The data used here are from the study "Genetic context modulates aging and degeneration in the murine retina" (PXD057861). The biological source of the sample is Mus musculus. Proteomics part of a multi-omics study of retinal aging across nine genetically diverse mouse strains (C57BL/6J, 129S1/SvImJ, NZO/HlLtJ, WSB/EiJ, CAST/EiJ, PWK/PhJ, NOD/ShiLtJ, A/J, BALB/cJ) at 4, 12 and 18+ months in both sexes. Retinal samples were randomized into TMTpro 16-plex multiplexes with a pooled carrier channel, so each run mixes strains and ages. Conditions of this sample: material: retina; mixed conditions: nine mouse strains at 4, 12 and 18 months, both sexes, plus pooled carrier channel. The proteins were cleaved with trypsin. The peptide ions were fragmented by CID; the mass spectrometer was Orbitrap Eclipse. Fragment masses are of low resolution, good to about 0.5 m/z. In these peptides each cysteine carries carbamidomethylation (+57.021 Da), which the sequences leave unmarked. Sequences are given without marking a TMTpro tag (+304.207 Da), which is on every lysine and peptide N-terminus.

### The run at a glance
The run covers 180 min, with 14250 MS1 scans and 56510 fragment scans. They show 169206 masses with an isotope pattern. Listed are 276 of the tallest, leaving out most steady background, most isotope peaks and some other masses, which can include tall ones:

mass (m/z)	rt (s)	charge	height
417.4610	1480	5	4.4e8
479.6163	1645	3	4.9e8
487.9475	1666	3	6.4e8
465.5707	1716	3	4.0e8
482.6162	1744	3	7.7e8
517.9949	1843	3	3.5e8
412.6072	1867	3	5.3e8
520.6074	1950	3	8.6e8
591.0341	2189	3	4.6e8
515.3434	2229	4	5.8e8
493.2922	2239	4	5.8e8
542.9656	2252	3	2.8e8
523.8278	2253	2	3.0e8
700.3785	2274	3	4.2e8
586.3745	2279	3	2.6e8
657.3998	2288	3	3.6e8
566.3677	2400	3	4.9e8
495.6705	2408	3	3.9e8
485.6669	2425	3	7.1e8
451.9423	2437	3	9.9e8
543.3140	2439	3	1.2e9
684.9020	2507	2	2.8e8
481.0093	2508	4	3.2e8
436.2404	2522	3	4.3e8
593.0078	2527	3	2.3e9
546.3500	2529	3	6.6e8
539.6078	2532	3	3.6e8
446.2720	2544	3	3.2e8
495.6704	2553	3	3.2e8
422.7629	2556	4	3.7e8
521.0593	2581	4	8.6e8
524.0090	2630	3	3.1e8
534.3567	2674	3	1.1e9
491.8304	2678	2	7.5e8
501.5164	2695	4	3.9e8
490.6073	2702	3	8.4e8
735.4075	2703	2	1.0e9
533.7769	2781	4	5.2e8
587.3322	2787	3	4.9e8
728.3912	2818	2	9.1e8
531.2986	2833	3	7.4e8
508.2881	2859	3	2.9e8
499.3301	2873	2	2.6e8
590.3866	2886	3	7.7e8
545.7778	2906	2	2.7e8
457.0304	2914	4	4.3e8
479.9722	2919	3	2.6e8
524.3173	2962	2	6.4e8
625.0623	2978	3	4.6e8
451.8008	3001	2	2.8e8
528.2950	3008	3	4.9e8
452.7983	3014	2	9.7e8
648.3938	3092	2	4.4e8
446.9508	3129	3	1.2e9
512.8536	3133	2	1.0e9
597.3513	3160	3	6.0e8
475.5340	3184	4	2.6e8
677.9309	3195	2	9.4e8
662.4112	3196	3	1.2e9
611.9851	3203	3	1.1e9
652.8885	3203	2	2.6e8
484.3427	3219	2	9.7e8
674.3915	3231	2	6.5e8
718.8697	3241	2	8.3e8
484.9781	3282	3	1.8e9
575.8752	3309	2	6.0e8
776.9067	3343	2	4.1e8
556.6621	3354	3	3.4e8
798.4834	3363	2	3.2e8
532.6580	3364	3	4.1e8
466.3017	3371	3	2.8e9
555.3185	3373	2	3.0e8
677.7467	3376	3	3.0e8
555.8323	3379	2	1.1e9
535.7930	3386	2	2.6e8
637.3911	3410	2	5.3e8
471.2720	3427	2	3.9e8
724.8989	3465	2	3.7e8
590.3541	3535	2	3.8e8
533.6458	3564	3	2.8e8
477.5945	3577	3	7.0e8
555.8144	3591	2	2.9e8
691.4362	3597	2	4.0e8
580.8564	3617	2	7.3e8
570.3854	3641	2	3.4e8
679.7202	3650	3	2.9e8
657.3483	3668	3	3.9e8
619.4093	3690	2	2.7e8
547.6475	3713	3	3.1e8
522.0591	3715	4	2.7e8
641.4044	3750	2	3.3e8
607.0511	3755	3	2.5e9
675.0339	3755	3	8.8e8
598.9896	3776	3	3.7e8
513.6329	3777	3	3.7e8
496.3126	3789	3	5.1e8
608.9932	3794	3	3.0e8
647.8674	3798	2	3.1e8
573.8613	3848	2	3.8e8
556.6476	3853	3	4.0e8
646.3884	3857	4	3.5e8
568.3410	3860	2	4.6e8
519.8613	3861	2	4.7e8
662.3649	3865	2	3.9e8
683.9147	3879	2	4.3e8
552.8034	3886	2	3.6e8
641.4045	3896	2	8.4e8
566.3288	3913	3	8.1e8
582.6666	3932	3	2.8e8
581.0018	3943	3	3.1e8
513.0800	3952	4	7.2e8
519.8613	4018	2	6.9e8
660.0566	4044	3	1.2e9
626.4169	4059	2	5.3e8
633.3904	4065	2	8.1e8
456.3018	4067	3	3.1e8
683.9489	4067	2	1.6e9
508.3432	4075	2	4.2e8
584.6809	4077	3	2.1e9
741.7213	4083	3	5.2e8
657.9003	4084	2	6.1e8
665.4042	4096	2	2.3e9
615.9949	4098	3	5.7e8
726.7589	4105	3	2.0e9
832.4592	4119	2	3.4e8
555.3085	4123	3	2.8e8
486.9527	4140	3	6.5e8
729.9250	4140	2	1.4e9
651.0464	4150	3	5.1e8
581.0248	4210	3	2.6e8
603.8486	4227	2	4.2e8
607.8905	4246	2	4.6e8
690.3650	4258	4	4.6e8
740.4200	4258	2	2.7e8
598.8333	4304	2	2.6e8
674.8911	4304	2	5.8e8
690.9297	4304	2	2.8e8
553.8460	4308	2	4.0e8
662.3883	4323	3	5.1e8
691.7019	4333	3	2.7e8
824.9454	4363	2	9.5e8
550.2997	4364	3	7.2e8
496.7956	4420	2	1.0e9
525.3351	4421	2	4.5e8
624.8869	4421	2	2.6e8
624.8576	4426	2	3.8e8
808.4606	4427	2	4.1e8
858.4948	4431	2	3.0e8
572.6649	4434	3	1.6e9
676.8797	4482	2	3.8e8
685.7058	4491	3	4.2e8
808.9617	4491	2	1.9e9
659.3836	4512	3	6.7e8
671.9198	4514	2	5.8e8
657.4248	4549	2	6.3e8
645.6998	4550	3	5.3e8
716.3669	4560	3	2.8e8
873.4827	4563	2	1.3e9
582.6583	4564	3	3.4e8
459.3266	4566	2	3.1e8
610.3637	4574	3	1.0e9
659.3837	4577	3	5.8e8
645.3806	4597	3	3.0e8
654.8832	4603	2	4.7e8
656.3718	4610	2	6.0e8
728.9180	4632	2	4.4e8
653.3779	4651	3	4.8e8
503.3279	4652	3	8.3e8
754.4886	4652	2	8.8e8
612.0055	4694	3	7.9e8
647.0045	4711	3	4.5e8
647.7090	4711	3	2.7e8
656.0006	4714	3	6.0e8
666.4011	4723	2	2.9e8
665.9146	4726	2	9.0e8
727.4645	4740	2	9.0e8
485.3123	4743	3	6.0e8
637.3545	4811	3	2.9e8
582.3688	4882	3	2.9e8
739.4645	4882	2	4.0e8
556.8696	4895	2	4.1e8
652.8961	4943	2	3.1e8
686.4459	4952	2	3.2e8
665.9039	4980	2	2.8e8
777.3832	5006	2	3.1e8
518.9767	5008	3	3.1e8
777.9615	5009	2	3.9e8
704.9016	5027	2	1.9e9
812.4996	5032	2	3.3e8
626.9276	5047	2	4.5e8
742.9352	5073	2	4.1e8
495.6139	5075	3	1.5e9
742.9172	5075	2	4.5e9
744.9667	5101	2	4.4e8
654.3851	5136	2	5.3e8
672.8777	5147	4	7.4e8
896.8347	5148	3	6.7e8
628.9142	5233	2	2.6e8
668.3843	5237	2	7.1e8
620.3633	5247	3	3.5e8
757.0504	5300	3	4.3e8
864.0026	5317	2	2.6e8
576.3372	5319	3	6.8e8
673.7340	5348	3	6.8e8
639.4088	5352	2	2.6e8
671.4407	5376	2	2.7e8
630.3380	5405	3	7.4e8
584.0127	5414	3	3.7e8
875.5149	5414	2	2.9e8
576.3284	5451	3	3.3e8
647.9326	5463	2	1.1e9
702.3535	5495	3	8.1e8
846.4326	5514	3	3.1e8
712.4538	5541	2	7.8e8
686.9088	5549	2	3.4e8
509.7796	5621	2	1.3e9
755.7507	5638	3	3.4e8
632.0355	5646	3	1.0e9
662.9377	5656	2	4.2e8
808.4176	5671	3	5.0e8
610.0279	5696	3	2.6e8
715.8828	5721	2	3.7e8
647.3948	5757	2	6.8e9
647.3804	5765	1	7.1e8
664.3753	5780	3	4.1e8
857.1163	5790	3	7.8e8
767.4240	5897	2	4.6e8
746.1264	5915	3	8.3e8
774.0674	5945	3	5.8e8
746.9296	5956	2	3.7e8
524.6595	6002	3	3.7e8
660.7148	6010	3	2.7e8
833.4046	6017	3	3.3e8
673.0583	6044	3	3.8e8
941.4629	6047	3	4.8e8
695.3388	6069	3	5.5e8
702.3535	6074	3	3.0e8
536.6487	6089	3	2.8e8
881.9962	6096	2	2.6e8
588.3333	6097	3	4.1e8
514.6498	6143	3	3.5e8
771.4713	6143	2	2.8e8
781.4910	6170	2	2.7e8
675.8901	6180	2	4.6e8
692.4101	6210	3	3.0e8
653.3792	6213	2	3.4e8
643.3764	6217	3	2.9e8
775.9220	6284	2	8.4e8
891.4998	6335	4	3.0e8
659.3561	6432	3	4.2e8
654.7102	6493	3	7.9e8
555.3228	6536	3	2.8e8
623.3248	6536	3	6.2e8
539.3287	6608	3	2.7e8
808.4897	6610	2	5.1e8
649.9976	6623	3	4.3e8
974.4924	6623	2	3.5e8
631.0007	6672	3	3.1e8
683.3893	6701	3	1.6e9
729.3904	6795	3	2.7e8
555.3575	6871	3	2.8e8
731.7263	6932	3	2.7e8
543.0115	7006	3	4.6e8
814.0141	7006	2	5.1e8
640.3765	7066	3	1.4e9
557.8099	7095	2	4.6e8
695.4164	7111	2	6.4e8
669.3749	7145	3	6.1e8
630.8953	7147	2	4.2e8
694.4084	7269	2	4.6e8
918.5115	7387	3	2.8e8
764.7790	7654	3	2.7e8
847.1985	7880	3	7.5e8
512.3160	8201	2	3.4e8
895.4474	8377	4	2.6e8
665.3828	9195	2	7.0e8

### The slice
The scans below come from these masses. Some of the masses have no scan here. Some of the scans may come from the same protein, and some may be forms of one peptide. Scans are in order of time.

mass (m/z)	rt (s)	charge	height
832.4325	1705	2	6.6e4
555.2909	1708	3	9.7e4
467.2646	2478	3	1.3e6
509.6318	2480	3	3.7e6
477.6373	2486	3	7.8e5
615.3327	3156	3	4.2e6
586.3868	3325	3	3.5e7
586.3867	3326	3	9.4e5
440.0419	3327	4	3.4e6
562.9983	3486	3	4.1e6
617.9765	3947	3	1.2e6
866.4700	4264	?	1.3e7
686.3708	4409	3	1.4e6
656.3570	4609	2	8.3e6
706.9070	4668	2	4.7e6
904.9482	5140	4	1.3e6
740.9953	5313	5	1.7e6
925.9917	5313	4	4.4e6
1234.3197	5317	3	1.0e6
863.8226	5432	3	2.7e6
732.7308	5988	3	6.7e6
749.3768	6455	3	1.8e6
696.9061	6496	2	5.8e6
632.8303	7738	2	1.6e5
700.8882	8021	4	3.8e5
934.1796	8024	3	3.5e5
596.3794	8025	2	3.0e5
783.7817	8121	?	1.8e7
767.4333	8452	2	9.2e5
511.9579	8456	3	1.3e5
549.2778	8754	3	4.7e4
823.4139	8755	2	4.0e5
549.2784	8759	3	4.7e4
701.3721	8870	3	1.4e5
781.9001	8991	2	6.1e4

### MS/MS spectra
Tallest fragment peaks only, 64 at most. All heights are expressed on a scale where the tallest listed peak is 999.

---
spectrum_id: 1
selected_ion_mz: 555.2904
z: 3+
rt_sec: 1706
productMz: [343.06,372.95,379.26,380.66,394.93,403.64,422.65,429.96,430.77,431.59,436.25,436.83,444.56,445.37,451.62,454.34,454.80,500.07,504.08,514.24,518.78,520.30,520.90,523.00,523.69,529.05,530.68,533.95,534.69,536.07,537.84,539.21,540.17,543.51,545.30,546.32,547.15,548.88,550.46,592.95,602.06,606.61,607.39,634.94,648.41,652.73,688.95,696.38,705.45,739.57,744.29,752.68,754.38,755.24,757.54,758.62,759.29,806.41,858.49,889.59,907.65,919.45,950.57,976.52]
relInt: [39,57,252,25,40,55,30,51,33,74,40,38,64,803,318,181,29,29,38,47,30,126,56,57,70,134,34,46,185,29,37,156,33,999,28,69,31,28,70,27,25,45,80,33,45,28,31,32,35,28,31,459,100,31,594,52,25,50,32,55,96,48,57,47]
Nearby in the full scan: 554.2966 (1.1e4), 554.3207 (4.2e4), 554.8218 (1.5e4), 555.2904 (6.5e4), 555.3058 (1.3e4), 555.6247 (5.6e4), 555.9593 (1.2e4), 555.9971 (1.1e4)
Peptide matches:
1. QSQGTTPDTTPAR [almost certain, 99%]
Source protein: Ankyrin-2 (Ank2, Q8C8R3)
Fragment assignments:
ion	m/z
y7²⁺	379.26
b6-H2O²⁺	445.37
b6²⁺	454.34
b2	520.30
b3	648.41
b4	705.45
y7	757.54
y7+i	758.62
b5	806.41
y8	858.49
b6	907.65

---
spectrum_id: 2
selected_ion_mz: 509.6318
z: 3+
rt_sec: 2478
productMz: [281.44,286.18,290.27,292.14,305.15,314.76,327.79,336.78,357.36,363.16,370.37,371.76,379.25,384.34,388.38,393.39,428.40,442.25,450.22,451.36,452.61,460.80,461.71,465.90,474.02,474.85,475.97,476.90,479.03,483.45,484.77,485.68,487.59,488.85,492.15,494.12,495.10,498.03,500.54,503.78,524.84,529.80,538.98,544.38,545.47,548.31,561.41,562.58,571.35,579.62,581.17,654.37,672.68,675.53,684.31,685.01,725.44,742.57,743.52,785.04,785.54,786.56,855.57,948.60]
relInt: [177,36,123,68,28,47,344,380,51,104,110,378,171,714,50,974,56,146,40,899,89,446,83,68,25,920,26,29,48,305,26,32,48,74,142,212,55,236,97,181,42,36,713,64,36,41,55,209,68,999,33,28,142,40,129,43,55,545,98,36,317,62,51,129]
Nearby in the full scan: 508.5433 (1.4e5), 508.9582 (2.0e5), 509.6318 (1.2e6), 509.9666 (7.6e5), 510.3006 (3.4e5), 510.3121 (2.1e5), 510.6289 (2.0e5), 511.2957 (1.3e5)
Peptide matches:
1. HETLYQK [almost certain, 99%]
Source protein: Fructose-bisphosphate aldolase A (Aldoa, P05064) (or a close relative)
Fragment assignments:
ion	m/z
y2²⁺	290.27
b3²⁺	336.78
y3²⁺	371.76
b4-H2O²⁺	384.34
b4²⁺	393.39
y4²⁺	428.40
b1	442.25
y1	451.36
b5²⁺	474.85
y5²⁺	479.03
prec-H2O³⁺	503.78
b6²⁺	538.98
y2-H2O	561.41
b2	571.35
y2	579.62
y3	742.57
y3+i	743.52
b4	785.54
b4+i	786.56
y4	855.57
b5	948.60

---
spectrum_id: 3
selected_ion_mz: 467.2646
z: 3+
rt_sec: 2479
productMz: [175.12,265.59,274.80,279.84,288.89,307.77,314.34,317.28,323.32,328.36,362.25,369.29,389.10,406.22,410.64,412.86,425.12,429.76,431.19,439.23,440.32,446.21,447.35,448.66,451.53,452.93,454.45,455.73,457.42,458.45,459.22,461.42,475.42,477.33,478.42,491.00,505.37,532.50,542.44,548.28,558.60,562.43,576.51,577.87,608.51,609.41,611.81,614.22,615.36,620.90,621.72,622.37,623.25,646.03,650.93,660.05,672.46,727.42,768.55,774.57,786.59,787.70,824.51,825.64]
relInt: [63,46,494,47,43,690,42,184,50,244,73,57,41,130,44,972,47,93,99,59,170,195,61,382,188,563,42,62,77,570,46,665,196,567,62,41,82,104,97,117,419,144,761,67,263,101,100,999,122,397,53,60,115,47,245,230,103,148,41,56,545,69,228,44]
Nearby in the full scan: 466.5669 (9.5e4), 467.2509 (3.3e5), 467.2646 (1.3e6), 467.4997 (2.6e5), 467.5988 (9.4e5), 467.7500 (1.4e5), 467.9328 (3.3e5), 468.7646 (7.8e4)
Peptide matches:
1. GLTPLHCAAR [almost certain, 99%]
Source protein: Ankyrin-2 (Ank2, Q8C8R3)
Fragment assignments:
ion	m/z
y1	175.12
y5²⁺	307.77
y3	317.28
b1	362.25
y7²⁺	412.86
b2-H2O	457.42
prec-H2O³⁺	461.42
b2	475.42
y4	477.33
y4+i	478.42
b7²⁺	542.44
b3	576.51
b8²⁺	577.87
y5	614.22
y5+i	615.36
y6	727.42
b5-H2O	768.55
b5	786.59
b5+i	787.70
y7	824.51
y7+i	825.64

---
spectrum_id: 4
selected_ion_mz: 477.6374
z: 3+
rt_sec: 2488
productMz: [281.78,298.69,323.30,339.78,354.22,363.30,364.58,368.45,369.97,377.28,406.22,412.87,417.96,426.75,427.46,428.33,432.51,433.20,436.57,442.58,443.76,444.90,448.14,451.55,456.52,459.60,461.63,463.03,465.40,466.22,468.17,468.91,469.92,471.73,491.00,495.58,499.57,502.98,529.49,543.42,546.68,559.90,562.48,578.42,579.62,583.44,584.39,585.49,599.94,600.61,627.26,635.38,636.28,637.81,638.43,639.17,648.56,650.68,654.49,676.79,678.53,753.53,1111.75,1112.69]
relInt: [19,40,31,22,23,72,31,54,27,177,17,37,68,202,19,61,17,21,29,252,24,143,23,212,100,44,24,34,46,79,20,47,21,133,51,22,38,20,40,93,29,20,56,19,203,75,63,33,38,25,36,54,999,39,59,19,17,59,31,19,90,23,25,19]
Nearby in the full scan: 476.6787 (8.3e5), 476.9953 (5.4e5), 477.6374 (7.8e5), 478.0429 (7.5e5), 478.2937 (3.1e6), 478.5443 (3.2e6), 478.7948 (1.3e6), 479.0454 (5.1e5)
Peptide matches:
1. HTPIVQK [highly likely, 95%]
Source protein: Cytochrome c oxidase subunit 3 (mt-Co3, P00416)
Fragment assignments:
ion	m/z
b4²⁺	377.28
b5²⁺	426.75
b1	442.58
b1+i	443.76
y5²⁺	444.90
y1	451.55
prec-H2O³⁺	471.73
b6²⁺	491.00
y6²⁺	495.58
b2	543.42
y2	579.62
y3	678.53
b4	753.53

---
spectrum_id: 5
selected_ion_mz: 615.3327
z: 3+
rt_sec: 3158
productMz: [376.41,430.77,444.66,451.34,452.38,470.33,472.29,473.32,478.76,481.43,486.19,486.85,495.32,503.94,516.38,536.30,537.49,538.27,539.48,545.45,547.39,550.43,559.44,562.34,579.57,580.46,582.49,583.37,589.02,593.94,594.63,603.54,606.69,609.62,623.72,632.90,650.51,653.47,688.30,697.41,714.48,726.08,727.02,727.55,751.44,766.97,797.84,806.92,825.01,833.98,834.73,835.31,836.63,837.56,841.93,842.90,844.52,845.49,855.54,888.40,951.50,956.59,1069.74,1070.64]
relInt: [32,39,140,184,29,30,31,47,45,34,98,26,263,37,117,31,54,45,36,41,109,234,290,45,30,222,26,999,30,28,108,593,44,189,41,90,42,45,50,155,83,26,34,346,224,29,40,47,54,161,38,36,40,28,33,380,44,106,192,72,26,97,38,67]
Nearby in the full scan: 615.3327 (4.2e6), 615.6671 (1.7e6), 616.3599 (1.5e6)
Peptide matches:
1. AYPDHTQFEK [almost certain, 99%]
Source protein: Thymocyte nuclear protein 1 (Thyn1, Q91YJ3)
Fragment assignments:
ion	m/z
b5²⁺	444.66
y1	451.34
y1+i	452.38
b6²⁺	495.32
y6²⁺	547.39
b7-H2O²⁺	550.43
b7²⁺	559.44
y2	580.46
prec-H2O³⁺	609.62
b8²⁺	632.90
y8²⁺	653.47
b9²⁺	697.41
y3	727.55
b4	751.44
y4	855.54
b5	888.40
y5	956.59

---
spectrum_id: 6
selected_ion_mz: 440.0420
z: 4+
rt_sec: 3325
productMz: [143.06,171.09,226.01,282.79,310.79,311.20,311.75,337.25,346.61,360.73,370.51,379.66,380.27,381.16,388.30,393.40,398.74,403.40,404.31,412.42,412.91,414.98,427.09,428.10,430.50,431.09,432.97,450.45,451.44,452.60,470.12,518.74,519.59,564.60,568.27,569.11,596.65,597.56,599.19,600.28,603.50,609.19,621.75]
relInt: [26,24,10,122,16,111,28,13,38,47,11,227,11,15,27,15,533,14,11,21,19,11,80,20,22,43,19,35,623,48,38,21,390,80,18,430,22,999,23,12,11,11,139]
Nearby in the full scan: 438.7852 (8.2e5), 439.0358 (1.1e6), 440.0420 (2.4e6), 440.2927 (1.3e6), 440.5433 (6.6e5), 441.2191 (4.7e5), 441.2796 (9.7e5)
Peptide matches:
1. SKGGVVGIK [almost certain, 99%]
Source protein: Fructose-bisphosphate aldolase A (Aldoa, P05064)
Fragment assignments:
ion	m/z
y2²⁺	282.79
y3²⁺	311.20
y1	451.44
y1+i	452.60
b4²⁺	470.12
b5²⁺	519.59
y2	564.60
b6²⁺	569.11
b7²⁺	597.56
y3	621.75

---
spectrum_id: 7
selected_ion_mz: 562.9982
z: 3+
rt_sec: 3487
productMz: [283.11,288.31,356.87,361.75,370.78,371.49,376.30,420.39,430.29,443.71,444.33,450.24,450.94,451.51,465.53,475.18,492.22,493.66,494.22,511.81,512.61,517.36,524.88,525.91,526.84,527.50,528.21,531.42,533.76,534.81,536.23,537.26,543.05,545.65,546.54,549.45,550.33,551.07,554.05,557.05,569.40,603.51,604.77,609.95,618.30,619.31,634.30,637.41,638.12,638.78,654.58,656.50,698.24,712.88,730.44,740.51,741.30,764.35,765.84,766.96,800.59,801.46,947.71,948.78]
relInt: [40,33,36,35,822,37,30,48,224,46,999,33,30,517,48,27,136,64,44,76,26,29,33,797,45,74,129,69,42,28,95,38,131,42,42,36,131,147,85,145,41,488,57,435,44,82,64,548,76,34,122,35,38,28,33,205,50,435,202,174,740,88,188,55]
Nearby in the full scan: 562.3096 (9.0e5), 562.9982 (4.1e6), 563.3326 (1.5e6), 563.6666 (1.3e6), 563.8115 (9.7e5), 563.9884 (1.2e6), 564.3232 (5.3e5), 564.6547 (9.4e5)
Peptide matches:
1. AVQHFYSVK [almost certain, 99%]
Source protein: Steroid hormone receptor ERR2 (Esrrb, Q61539)
Fragment assignments:
ion	m/z
b4²⁺	370.78
b1	376.30
b5²⁺	444.33
y1	451.51
b6²⁺	525.91
y6²⁺	543.05
y2	550.33
prec-H2O³⁺	557.05
b7²⁺	569.40
b3	603.51
b8-H2O²⁺	609.95
b8²⁺ or y3-H2O	619.31
y3	637.41
y8²⁺	656.50
b4	740.51
y4	800.59
y4+i	801.46
y5	947.71
y5+i	948.78

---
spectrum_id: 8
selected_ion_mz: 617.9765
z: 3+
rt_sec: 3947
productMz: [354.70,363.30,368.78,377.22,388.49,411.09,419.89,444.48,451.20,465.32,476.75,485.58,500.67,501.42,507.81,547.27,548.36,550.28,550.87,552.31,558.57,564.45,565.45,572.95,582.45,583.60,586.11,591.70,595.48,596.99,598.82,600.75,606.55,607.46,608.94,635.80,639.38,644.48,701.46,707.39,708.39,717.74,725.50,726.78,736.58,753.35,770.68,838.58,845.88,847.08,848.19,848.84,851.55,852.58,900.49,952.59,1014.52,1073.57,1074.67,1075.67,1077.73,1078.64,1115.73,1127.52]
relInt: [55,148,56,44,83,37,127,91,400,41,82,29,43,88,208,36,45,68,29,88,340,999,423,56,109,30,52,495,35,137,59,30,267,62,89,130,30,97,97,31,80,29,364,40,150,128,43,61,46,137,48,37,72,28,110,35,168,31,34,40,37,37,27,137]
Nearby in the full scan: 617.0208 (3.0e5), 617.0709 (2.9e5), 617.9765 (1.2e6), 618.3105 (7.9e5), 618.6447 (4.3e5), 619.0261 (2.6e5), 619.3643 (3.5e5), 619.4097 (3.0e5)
Peptide matches:
1. CCQFNLCNK [almost certain, 99%]
Source protein: CD59A glycoprotein (Cd59a, O55186)
Fragment assignments:
ion	m/z
y3²⁺	363.30
y4²⁺	419.89
b4²⁺ or y1	451.20
b1	465.32
y5²⁺	476.75
b5²⁺	507.81
y2-NH3	548.36
y6²⁺	550.28
b6²⁺	564.45
y2	565.45
b7²⁺	644.48
b8²⁺	701.46
y3-NH3	708.39
y3	725.50
b3	753.35
y4	838.58
b4	900.49
y5	952.59
b5	1014.52
b6	1127.52

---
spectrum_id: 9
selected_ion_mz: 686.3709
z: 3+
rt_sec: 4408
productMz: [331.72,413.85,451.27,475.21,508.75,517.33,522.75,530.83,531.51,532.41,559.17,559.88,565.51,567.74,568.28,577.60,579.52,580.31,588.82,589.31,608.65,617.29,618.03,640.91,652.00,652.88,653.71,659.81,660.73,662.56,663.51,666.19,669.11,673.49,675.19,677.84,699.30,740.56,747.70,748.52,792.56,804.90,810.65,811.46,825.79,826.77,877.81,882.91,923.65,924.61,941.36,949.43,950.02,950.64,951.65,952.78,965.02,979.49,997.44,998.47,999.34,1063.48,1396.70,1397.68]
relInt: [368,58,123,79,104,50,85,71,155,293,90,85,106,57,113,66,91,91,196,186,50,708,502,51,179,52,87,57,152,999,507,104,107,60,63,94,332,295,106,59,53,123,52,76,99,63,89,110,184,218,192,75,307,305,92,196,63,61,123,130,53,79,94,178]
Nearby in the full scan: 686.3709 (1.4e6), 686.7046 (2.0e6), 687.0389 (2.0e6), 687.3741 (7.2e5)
Peptide matches:
1. FTVSALHGDMDQK [almost certain, 99%]
Source protein: Eukaryotic initiation factor 4A-II (Eif4a2, P10630)
Fragment assignments:
ion	m/z
y1	451.27
b7²⁺	530.83
y7²⁺	568.28
y2	579.52
b9²⁺	617.29
y9²⁺	659.81
b10-H2O²⁺	673.49
b5-H2O	792.56
b5	810.65
b6	923.65
y6-H2O	979.49
y6	997.44

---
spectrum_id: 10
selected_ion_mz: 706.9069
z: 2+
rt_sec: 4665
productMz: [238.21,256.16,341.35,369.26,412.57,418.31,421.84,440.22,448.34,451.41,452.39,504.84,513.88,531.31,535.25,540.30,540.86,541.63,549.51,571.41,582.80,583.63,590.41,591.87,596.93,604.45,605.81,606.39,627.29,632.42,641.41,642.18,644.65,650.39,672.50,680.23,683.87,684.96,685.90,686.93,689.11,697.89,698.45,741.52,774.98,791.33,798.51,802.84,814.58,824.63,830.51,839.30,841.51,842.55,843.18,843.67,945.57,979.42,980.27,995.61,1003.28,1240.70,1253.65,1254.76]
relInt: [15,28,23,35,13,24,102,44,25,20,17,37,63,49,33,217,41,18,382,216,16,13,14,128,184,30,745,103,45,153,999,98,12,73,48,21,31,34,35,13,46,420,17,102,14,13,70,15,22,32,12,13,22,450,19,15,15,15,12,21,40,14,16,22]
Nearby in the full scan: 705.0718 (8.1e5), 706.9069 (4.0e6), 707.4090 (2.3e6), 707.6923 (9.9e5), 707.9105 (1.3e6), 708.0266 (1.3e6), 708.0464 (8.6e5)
Peptide matches:
1. IGEHTPSALAI [almost certain, 99%]
Source protein: Fructose-bisphosphate aldolase A (Aldoa, P05064)
Fragment assignments:
ion	m/z
y4-H2O	369.26
b1	418.31
b5²⁺	421.84
b8-H2O²⁺	540.30
b8²⁺	549.51
y6	571.41
b9-H2O²⁺	596.93
b3	604.45
b9²⁺	605.81
b10-H2O²⁺	632.42
b10²⁺	641.41
y7	672.50
prec-H2O²⁺	697.89
b4	741.52
a5	814.58
b5-H2O	824.63
b5	842.55
y10	995.61

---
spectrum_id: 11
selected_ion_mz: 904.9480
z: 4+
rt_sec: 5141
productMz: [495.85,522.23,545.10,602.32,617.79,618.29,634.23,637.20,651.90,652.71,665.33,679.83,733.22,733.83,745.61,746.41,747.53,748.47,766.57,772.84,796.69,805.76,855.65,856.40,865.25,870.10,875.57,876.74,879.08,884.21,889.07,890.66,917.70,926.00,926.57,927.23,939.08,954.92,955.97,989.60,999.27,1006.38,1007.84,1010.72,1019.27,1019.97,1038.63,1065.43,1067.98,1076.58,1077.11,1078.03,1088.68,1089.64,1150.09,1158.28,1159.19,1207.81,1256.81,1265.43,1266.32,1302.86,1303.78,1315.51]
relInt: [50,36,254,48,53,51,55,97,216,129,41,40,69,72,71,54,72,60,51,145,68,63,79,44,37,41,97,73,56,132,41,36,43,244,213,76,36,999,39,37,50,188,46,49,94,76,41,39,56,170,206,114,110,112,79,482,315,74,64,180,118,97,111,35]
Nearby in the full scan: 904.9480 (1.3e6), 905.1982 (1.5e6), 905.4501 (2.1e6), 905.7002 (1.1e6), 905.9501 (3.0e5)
Peptide matches:
1. SIEIQNVDVYDEGPYTCSVQTDNHPK [almost certain, 99%]
Source protein: Neurotrimin (Ntm, Q99PJ0)
Fragment assignments:
ion	m/z
b7²⁺	545.10
b9²⁺	651.90
b4	747.53
y17³⁺	772.84
b5	875.57
b13²⁺	884.21
y13²⁺	926.00
y14²⁺	954.92
b6	989.60
y15²⁺	1019.27
y16²⁺	1076.58
b7	1088.68
y17²⁺	1158.28
y18²⁺	1207.81
y19²⁺	1265.43
b9	1302.86

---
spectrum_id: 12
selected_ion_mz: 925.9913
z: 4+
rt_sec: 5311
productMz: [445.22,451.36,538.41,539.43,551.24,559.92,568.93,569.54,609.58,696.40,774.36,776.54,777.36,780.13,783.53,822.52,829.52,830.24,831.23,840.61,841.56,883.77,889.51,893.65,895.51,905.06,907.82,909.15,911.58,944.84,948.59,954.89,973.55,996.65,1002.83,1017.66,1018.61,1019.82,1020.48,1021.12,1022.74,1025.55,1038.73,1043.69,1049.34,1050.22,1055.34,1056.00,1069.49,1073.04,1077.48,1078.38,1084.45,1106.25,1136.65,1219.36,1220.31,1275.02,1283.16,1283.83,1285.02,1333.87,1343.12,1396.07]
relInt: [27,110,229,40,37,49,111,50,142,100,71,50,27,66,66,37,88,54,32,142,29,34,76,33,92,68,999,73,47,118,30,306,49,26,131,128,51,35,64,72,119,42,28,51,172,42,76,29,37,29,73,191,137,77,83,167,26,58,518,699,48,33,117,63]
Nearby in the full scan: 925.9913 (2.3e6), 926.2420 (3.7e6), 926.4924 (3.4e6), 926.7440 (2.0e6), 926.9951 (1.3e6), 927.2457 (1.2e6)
Peptide matches:
1. LQVMIQPSEDIVRPENGPEQPQAGSSASK [almost certain, 99%]
Source protein: Sodium- and chloride-dependent GABA transporter 1 (Slc6a1, P31648)
Fragment assignments:
ion	m/z
y1	451.36
y2	538.41
y2+i	539.43
y9²⁺	568.93
y3	609.58
y4	696.40
b4	776.54
b4+i	777.36
y5	783.53
b12²⁺	829.52
y6	840.61
y6+i	841.56
b5	889.51
y23³⁺	895.51
b13²⁺	907.82
y7	911.58
y16²⁺	944.84
b6	1017.66
b6+i	1018.61
y17²⁺	1022.74
b17²⁺	1106.25
y9	1136.65
b19²⁺	1219.36
b20²⁺	1283.16
y23²⁺	1343.12

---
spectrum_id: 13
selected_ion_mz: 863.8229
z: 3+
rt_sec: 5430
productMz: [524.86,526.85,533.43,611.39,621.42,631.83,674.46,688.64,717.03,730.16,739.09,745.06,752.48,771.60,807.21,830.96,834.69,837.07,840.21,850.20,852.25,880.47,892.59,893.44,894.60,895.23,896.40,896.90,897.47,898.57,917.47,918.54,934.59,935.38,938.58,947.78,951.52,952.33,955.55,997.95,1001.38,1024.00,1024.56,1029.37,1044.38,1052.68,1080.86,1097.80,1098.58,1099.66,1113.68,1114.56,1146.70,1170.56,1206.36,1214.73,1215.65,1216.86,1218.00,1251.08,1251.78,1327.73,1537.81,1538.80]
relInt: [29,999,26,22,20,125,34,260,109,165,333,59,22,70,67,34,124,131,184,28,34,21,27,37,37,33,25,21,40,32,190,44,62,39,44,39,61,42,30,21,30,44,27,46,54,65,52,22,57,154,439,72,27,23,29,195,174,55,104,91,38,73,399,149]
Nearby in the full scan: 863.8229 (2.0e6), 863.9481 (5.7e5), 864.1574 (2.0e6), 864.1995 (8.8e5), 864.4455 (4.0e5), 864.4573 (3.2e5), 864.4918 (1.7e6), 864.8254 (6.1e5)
Peptide matches:
1. AKEDPLLTPVPASENPFR [highly likely, 90%]
Source protein: Guanine nucleotide-binding protein G(I)/G(S)/G(O) subunit gamma-2 (Gng2, P63213)
Fragment assignments:
ion	m/z
b4²⁺	526.85
y4	533.43
b6²⁺	631.83
b7²⁺	688.64
b8-H2O²⁺	730.16
b8²⁺ or y17³⁺	739.09
b10²⁺	837.07
y8	917.47
y8+i	918.54
b14²⁺	1029.37
b4	1052.68
y10	1113.68
y10+i	1114.56
y11	1214.73
y11+i	1215.65
y12	1327.73
y14	1537.81
y14+i	1538.80

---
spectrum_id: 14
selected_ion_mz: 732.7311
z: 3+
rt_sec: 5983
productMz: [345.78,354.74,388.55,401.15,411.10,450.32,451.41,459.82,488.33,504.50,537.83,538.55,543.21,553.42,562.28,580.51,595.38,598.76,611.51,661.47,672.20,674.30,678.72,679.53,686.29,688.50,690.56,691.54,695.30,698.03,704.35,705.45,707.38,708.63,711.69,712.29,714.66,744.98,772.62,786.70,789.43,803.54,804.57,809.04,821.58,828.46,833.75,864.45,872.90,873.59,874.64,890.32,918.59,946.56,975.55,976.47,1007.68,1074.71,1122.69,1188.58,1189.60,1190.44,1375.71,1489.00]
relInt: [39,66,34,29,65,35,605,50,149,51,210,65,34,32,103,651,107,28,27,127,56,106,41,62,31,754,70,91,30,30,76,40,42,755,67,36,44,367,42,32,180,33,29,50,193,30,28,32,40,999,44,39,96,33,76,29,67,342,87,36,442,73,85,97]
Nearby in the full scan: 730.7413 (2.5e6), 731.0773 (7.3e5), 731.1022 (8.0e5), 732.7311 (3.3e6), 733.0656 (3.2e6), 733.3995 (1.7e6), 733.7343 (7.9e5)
Peptide matches:
1. GEGLQEGVDWLQEK [almost certain, 99%]
Source protein: a variant or close relative of ADP-ribosylation factor-like protein 6 (Arl6, O88848)
Fragment assignments:
ion	m/z
y3²⁺	354.74
y1	451.41
b7²⁺	488.33
y5²⁺	504.50
b8²⁺	537.83
y2-H2O or y6²⁺	562.28
y2	580.51
b9²⁺	595.38
y7²⁺	611.51
b4	661.47
b10-H2O²⁺	679.53
b10²⁺	688.50
y3-H2O	690.56
y3-NH3	691.54
y3	708.63
b11²⁺	744.98
b5	789.43
y4-H2O	803.54
b12²⁺	809.04
y4	821.58
b13²⁺	873.59
b6	918.59
b7	975.55
b7+i	976.47
y5	1007.68
b8	1074.71
y6	1122.69
b9	1189.60
b9+i	1190.44
b10	1375.71
b11	1489.00

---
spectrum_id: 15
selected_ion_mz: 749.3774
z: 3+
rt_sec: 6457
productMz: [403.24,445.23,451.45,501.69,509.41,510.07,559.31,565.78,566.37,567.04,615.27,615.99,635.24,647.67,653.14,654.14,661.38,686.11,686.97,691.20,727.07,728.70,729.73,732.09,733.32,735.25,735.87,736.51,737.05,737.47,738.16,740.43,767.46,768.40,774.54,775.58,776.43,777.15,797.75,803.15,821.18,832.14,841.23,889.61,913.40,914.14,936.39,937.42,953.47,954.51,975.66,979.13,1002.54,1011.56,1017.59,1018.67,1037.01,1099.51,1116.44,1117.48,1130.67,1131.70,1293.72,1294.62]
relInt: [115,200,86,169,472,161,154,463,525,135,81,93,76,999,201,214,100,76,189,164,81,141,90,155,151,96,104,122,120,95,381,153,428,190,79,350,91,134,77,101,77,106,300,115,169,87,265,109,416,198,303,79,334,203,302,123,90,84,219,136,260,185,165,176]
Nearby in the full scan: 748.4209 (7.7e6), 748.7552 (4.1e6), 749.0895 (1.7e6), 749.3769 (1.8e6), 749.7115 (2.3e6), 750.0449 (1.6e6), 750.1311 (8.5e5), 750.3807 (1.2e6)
Peptide matches:
1. NLENIELYWNSYNNR [almost certain, 99%]
Source protein: Protein NDRG2 (Ndrg2, Q9QYG0)
Fragment assignments:
ion	m/z
y3	403.24
b6²⁺	509.41
b7²⁺	565.78
y4	566.37
y9²⁺	615.27
y5-H2O	635.24
b8²⁺	647.67
y5	653.14
b3	661.38
y11²⁺	736.51
b9²⁺	740.43
y6	767.46
y6+i	768.40
b4	775.58
b4+i	776.43
b10²⁺	797.75
b11-H2O²⁺	832.14
b11²⁺	841.23
y7	953.47
y7+i	954.51
b6	1017.59
b6+i	1018.67
y8	1116.44
y8+i	1117.48
b7	1130.67
b7+i	1131.70
b8	1293.72

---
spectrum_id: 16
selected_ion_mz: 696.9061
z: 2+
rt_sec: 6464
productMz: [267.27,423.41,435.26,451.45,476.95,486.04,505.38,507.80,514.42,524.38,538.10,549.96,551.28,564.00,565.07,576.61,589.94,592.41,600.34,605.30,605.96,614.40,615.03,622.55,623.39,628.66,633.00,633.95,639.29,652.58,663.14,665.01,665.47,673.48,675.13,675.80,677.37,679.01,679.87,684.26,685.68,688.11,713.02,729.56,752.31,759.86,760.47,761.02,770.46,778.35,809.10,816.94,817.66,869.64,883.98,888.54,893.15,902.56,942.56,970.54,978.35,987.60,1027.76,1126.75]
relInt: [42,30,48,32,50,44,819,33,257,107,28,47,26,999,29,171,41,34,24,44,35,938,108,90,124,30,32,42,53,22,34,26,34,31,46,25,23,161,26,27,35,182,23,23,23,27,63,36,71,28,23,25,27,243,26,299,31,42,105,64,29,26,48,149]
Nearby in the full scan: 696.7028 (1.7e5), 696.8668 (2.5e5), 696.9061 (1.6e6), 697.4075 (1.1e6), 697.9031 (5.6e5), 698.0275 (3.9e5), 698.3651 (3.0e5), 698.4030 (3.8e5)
Peptide matches:
1. TVPPAVTGVTF [almost certain, 99%]
Source protein: Fructose-bisphosphate aldolase A (Aldoa, P05064)
Fragment assignments:
ion	m/z
y2	267.27
y4	423.41
b2	505.38
y5	524.38
y6-H2O	605.30
y6	623.39
prec-H2O²⁺	688.11
b5	770.46
b6	869.64
y9	888.54
a7	942.56
b7	970.54
y10	987.60
b8	1027.76
b9	1126.75

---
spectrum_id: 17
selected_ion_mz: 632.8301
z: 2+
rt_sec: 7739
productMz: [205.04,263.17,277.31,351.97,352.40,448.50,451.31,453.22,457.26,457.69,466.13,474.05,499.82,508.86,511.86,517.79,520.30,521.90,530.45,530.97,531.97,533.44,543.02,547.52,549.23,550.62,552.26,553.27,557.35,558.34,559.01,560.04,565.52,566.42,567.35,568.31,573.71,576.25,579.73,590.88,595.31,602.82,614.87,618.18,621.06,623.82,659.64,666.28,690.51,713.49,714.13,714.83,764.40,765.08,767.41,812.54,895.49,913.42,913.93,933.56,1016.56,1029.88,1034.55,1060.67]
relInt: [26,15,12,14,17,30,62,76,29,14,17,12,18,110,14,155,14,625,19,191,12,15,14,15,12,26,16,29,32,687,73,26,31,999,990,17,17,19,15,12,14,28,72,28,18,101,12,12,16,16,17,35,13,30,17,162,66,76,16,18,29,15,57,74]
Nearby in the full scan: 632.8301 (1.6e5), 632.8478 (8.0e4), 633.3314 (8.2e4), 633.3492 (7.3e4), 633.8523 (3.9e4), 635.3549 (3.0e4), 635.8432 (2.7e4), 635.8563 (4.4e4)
Peptide matches:
1. GFGFVTFAD [almost certain, 99%]
Source protein: RNA-binding protein Musashi homolog 2 (Msi2, Q920Q6)
Fragment assignments:
ion	m/z
y2	205.04
y4	453.22
b3	566.42
prec-H2O²⁺	623.82
b5	812.54
b6-H2O	895.49
b6	913.42
b7	1060.67

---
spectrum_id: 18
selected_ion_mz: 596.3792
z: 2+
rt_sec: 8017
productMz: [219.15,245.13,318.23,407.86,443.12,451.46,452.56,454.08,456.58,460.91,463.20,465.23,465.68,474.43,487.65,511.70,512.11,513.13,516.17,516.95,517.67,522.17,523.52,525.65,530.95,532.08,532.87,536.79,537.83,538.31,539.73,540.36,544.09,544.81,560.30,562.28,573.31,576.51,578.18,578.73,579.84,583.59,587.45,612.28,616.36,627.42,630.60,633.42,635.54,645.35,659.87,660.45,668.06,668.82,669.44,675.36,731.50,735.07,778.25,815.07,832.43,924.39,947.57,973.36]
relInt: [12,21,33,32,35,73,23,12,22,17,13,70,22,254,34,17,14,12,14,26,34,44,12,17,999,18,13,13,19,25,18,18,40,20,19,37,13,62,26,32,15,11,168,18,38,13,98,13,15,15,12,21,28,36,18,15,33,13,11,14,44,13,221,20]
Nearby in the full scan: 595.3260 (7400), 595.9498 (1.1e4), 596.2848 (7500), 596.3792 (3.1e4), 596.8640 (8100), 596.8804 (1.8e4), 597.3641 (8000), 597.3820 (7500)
Peptide matches:
1. VLITTDLL [almost certain, 98%]
Source protein: Eukaryotic initiation factor 4A-II (Eif4a2, P10630) (or a close relative)
Fragment assignments:
ion	m/z
y2	245.13
y4-H2O	443.12
y5	562.28
prec-H2O²⁺	587.45
b3	630.60
b4	731.50
b5	832.43
b6	947.57

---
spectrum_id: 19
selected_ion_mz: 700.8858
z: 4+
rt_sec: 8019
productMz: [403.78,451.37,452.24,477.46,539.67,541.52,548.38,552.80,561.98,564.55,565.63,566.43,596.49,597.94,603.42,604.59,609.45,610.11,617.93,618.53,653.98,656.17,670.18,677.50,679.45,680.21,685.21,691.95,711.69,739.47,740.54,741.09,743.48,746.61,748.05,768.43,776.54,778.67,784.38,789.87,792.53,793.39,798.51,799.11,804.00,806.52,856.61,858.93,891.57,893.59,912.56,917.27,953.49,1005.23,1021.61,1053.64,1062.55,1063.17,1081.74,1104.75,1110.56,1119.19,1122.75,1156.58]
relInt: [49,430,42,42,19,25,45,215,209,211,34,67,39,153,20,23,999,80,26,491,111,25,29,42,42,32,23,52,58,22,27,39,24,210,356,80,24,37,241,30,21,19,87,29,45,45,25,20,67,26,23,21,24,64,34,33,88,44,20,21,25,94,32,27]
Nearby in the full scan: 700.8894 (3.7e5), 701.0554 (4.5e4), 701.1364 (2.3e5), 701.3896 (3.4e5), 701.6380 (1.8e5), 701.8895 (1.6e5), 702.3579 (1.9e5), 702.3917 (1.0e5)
Peptide matches:
1. MCPIFQISNVTGENLDLLK [almost certain, 99%]
Source protein: GTP-binding protein 1 (Gtpbp1, O08582)
Fragment assignments:
ion	m/z
y1	451.37
y1+i	452.24
y2	564.55
y2+i	565.63
b2	596.49
b7²⁺	597.94
y9²⁺	653.98
y3	677.50
b10²⁺	748.05
y4	792.53
b11²⁺	798.51
y12²⁺	804.00
b4	806.52
b5	953.49
b16²⁺	1062.55
b6	1081.74
b17²⁺	1119.19

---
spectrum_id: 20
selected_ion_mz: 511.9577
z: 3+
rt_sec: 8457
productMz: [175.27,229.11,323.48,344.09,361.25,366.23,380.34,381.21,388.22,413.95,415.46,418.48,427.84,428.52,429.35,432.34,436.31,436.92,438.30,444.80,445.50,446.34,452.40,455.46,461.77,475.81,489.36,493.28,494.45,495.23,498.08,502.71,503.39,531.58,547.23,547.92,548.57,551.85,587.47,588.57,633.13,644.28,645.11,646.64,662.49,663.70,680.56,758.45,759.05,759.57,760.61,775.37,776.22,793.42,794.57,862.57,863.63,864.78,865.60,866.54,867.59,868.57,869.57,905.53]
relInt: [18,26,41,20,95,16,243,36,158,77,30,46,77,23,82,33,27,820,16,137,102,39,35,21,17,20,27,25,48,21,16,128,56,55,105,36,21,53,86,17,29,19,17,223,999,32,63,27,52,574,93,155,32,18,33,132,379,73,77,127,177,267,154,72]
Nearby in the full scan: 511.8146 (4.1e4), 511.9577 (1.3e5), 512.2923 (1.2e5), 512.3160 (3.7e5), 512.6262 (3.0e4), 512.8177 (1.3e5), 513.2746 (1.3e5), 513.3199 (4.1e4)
Peptide matches:
1. ILDLIDDAWR [almost certain, 99%]
Source protein: Anaphase-promoting complex subunit 13 (Anapc13, Q8R034)
Fragment assignments:
ion	m/z
y2	361.25
y6²⁺	388.22
b1	418.48
y3	432.34
b5²⁺	436.92
y7²⁺	444.80
y8²⁺	502.71
a2	503.39
b2	531.58
y4	547.23
b7²⁺	551.85
b8²⁺	587.47
b3	646.64
y5	662.49
b9²⁺	680.56
b4	759.57
b4+i	760.61
y6	775.37
y6+i	776.22

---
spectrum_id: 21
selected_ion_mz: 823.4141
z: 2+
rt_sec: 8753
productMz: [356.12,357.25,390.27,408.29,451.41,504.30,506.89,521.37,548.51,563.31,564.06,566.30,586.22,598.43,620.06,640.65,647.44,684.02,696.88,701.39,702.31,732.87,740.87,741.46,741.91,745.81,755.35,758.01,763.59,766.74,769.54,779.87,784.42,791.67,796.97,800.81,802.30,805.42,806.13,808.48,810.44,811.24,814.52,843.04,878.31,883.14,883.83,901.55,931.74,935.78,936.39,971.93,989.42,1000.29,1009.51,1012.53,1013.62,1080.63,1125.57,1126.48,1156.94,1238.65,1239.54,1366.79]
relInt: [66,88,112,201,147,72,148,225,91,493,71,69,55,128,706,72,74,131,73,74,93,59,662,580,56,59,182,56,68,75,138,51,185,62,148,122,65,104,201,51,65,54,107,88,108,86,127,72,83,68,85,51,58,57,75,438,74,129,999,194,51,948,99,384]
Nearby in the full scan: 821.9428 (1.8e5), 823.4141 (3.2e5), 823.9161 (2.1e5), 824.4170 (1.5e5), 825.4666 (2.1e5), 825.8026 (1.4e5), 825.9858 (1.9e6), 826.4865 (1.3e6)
Peptide matches:
1. FGDMQEIIQNF [almost certain, 99%]
Source protein: Protein NDRG2 (Ndrg2, Q9QYG0)
Fragment assignments:
ion	m/z
y3-H2O	390.27
y3	408.29
y4-NH3	504.30
y4	521.37
b4	755.35
y6	763.59
prec-H2O²⁺	814.52
b6	1012.53
b6+i	1013.62
b7	1125.57
b7+i	1126.48
b8	1238.65
b8+i	1239.54
b9	1366.79

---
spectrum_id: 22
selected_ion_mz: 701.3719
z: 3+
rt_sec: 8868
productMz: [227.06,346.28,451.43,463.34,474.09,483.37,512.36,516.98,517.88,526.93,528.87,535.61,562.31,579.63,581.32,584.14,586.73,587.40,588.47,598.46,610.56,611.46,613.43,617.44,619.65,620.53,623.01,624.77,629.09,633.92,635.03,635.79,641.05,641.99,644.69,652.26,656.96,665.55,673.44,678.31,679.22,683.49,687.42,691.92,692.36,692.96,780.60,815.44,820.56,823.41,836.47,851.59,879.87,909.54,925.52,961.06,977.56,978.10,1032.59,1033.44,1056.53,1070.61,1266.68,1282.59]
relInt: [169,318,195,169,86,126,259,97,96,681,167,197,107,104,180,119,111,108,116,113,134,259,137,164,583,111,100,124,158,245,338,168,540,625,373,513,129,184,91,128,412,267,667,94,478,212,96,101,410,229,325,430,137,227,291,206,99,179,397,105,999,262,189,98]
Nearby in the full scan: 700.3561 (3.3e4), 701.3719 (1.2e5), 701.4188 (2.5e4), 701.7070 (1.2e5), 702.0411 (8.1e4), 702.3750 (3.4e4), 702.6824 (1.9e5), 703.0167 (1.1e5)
Peptide matches:
1. YILSDSSPVPEFPLAY [highly likely, 90%]
Source protein: Carnitine O-palmitoyltransferase 2, mitochondrial (Cpt2, P52825)
Fragment assignments:
ion	m/z
y4	463.34
b2	581.32
y5	610.56
b9²⁺	633.92
b10-H2O²⁺	673.44
b12²⁺	820.56
y7	836.47
b14²⁺	925.52
b15²⁺	961.06
y9	1032.59
y9+i	1033.44
b7	1070.61
b9	1266.68

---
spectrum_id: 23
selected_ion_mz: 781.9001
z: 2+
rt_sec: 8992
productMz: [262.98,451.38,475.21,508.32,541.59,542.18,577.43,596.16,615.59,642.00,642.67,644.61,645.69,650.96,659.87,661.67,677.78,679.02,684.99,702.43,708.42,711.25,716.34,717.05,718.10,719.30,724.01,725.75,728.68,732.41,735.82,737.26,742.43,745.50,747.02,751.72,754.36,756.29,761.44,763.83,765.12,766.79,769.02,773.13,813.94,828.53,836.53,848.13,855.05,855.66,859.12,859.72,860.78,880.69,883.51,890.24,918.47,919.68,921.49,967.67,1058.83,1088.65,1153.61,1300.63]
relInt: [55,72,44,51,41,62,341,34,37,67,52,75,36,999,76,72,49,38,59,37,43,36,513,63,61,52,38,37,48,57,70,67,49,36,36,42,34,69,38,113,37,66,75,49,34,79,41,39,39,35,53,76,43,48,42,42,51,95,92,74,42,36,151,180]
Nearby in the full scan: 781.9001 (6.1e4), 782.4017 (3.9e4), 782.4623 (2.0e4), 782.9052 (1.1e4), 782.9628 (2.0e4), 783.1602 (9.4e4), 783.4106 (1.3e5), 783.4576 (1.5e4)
Peptide matches:
1. GLPYTMDAFML [more likely than not, 80%]
Source protein: RNA-binding protein Musashi homolog 2 (Msi2, Q920Q6), if the peptide is right
Fragment assignments:
ion	m/z
y7	828.53
b5	836.53
b6	967.67
y9	1088.65
b8	1153.61
b9	1300.63

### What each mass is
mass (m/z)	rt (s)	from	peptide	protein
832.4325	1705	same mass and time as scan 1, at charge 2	QSQGTTPDTTPAR	Ank2
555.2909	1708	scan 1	QSQGTTPDTTPAR	Ank2
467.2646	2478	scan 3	GLTPLHCAAR	Ank2
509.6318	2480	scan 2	HETLYQK	Aldoa (or a close relative)
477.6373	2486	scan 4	HTPIVQK	mt-Co3
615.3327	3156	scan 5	AYPDHTQFEK	Thyn1
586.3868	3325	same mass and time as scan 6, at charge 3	SKGGVVGIK	Aldoa
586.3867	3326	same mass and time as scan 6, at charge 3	SKGGVVGIK	Aldoa
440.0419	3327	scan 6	SKGGVVGIK	Aldoa
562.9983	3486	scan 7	AVQHFYSVK	Esrrb
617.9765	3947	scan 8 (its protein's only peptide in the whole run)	CCQFNLCNK	Cd59a (rests on one peptide)
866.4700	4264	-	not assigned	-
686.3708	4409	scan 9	FTVSALHGDMDQK	Eif4a2
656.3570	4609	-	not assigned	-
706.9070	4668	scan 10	IGEHTPSALAI	Aldoa
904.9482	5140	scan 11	SIEIQNVDVYDEGPYTCSVQTDNHPK	Ntm
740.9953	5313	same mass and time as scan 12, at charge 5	LQVMIQPSEDIVRPENGPEQPQAGSSASK	Slc6a1
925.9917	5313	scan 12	LQVMIQPSEDIVRPENGPEQPQAGSSASK	Slc6a1
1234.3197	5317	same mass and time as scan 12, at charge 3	LQVMIQPSEDIVRPENGPEQPQAGSSASK	Slc6a1
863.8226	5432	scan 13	AKEDPLLTPVPASENPFR	Gng2
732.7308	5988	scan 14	GEGLQEGVDWLQEK	a variant or close relative of Arl6
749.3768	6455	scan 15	NLENIELYWNSYNNR	Ndrg2
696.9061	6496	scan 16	TVPPAVTGVTF	Aldoa
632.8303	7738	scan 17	GFGFVTFAD	Msi2
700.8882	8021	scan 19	MCPIFQISNVTGENLDLLK	Gtpbp1
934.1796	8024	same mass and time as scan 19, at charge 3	MCPIFQISNVTGENLDLLK	Gtpbp1
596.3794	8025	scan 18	VLITTDLL	Eif4a2 (or a close relative)
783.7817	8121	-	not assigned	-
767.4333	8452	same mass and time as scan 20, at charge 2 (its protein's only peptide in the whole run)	ILDLIDDAWR	Anapc13 (rests on one peptide)
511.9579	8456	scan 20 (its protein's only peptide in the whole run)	ILDLIDDAWR	Anapc13 (rests on one peptide)
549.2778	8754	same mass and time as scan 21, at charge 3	FGDMQEIIQNF	Ndrg2
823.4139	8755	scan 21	FGDMQEIIQNF	Ndrg2
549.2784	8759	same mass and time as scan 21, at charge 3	FGDMQEIIQNF	Ndrg2
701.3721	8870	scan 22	YILSDSSPVPEFPLAY	Cpt2
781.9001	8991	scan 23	GLPYTMDAFML (uncertain)	Msi2, if the peptide is right

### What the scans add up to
- Scans 1 and 3: 2 peptides of Ankyrin-2 (Ank2, Q8C8R3). These scans cover residues 299-308 and 3031-3043 of its 3898 residues.
- Scans 2, 6, 10 and 16: 4 peptides of Fructose-bisphosphate aldolase A (Aldoa, P05064). These scans cover residues 81-87, 100-108, 154-164 and 260-270 of its 364 residues. 1 of the peptides could also come from a close relative.
- Scans 9 and 18: 2 peptides of Eukaryotic initiation factor 4A-II (Eif4a2, P10630). These scans cover residues 298-310 and 326-333 of its 407 residues. 1 of the peptides could also come from a close relative.
- Scans 15 and 21: 2 peptides of Protein NDRG2 (Ndrg2, Q9QYG0). These scans cover residues 85-95 and 226-240 of its 371 residues.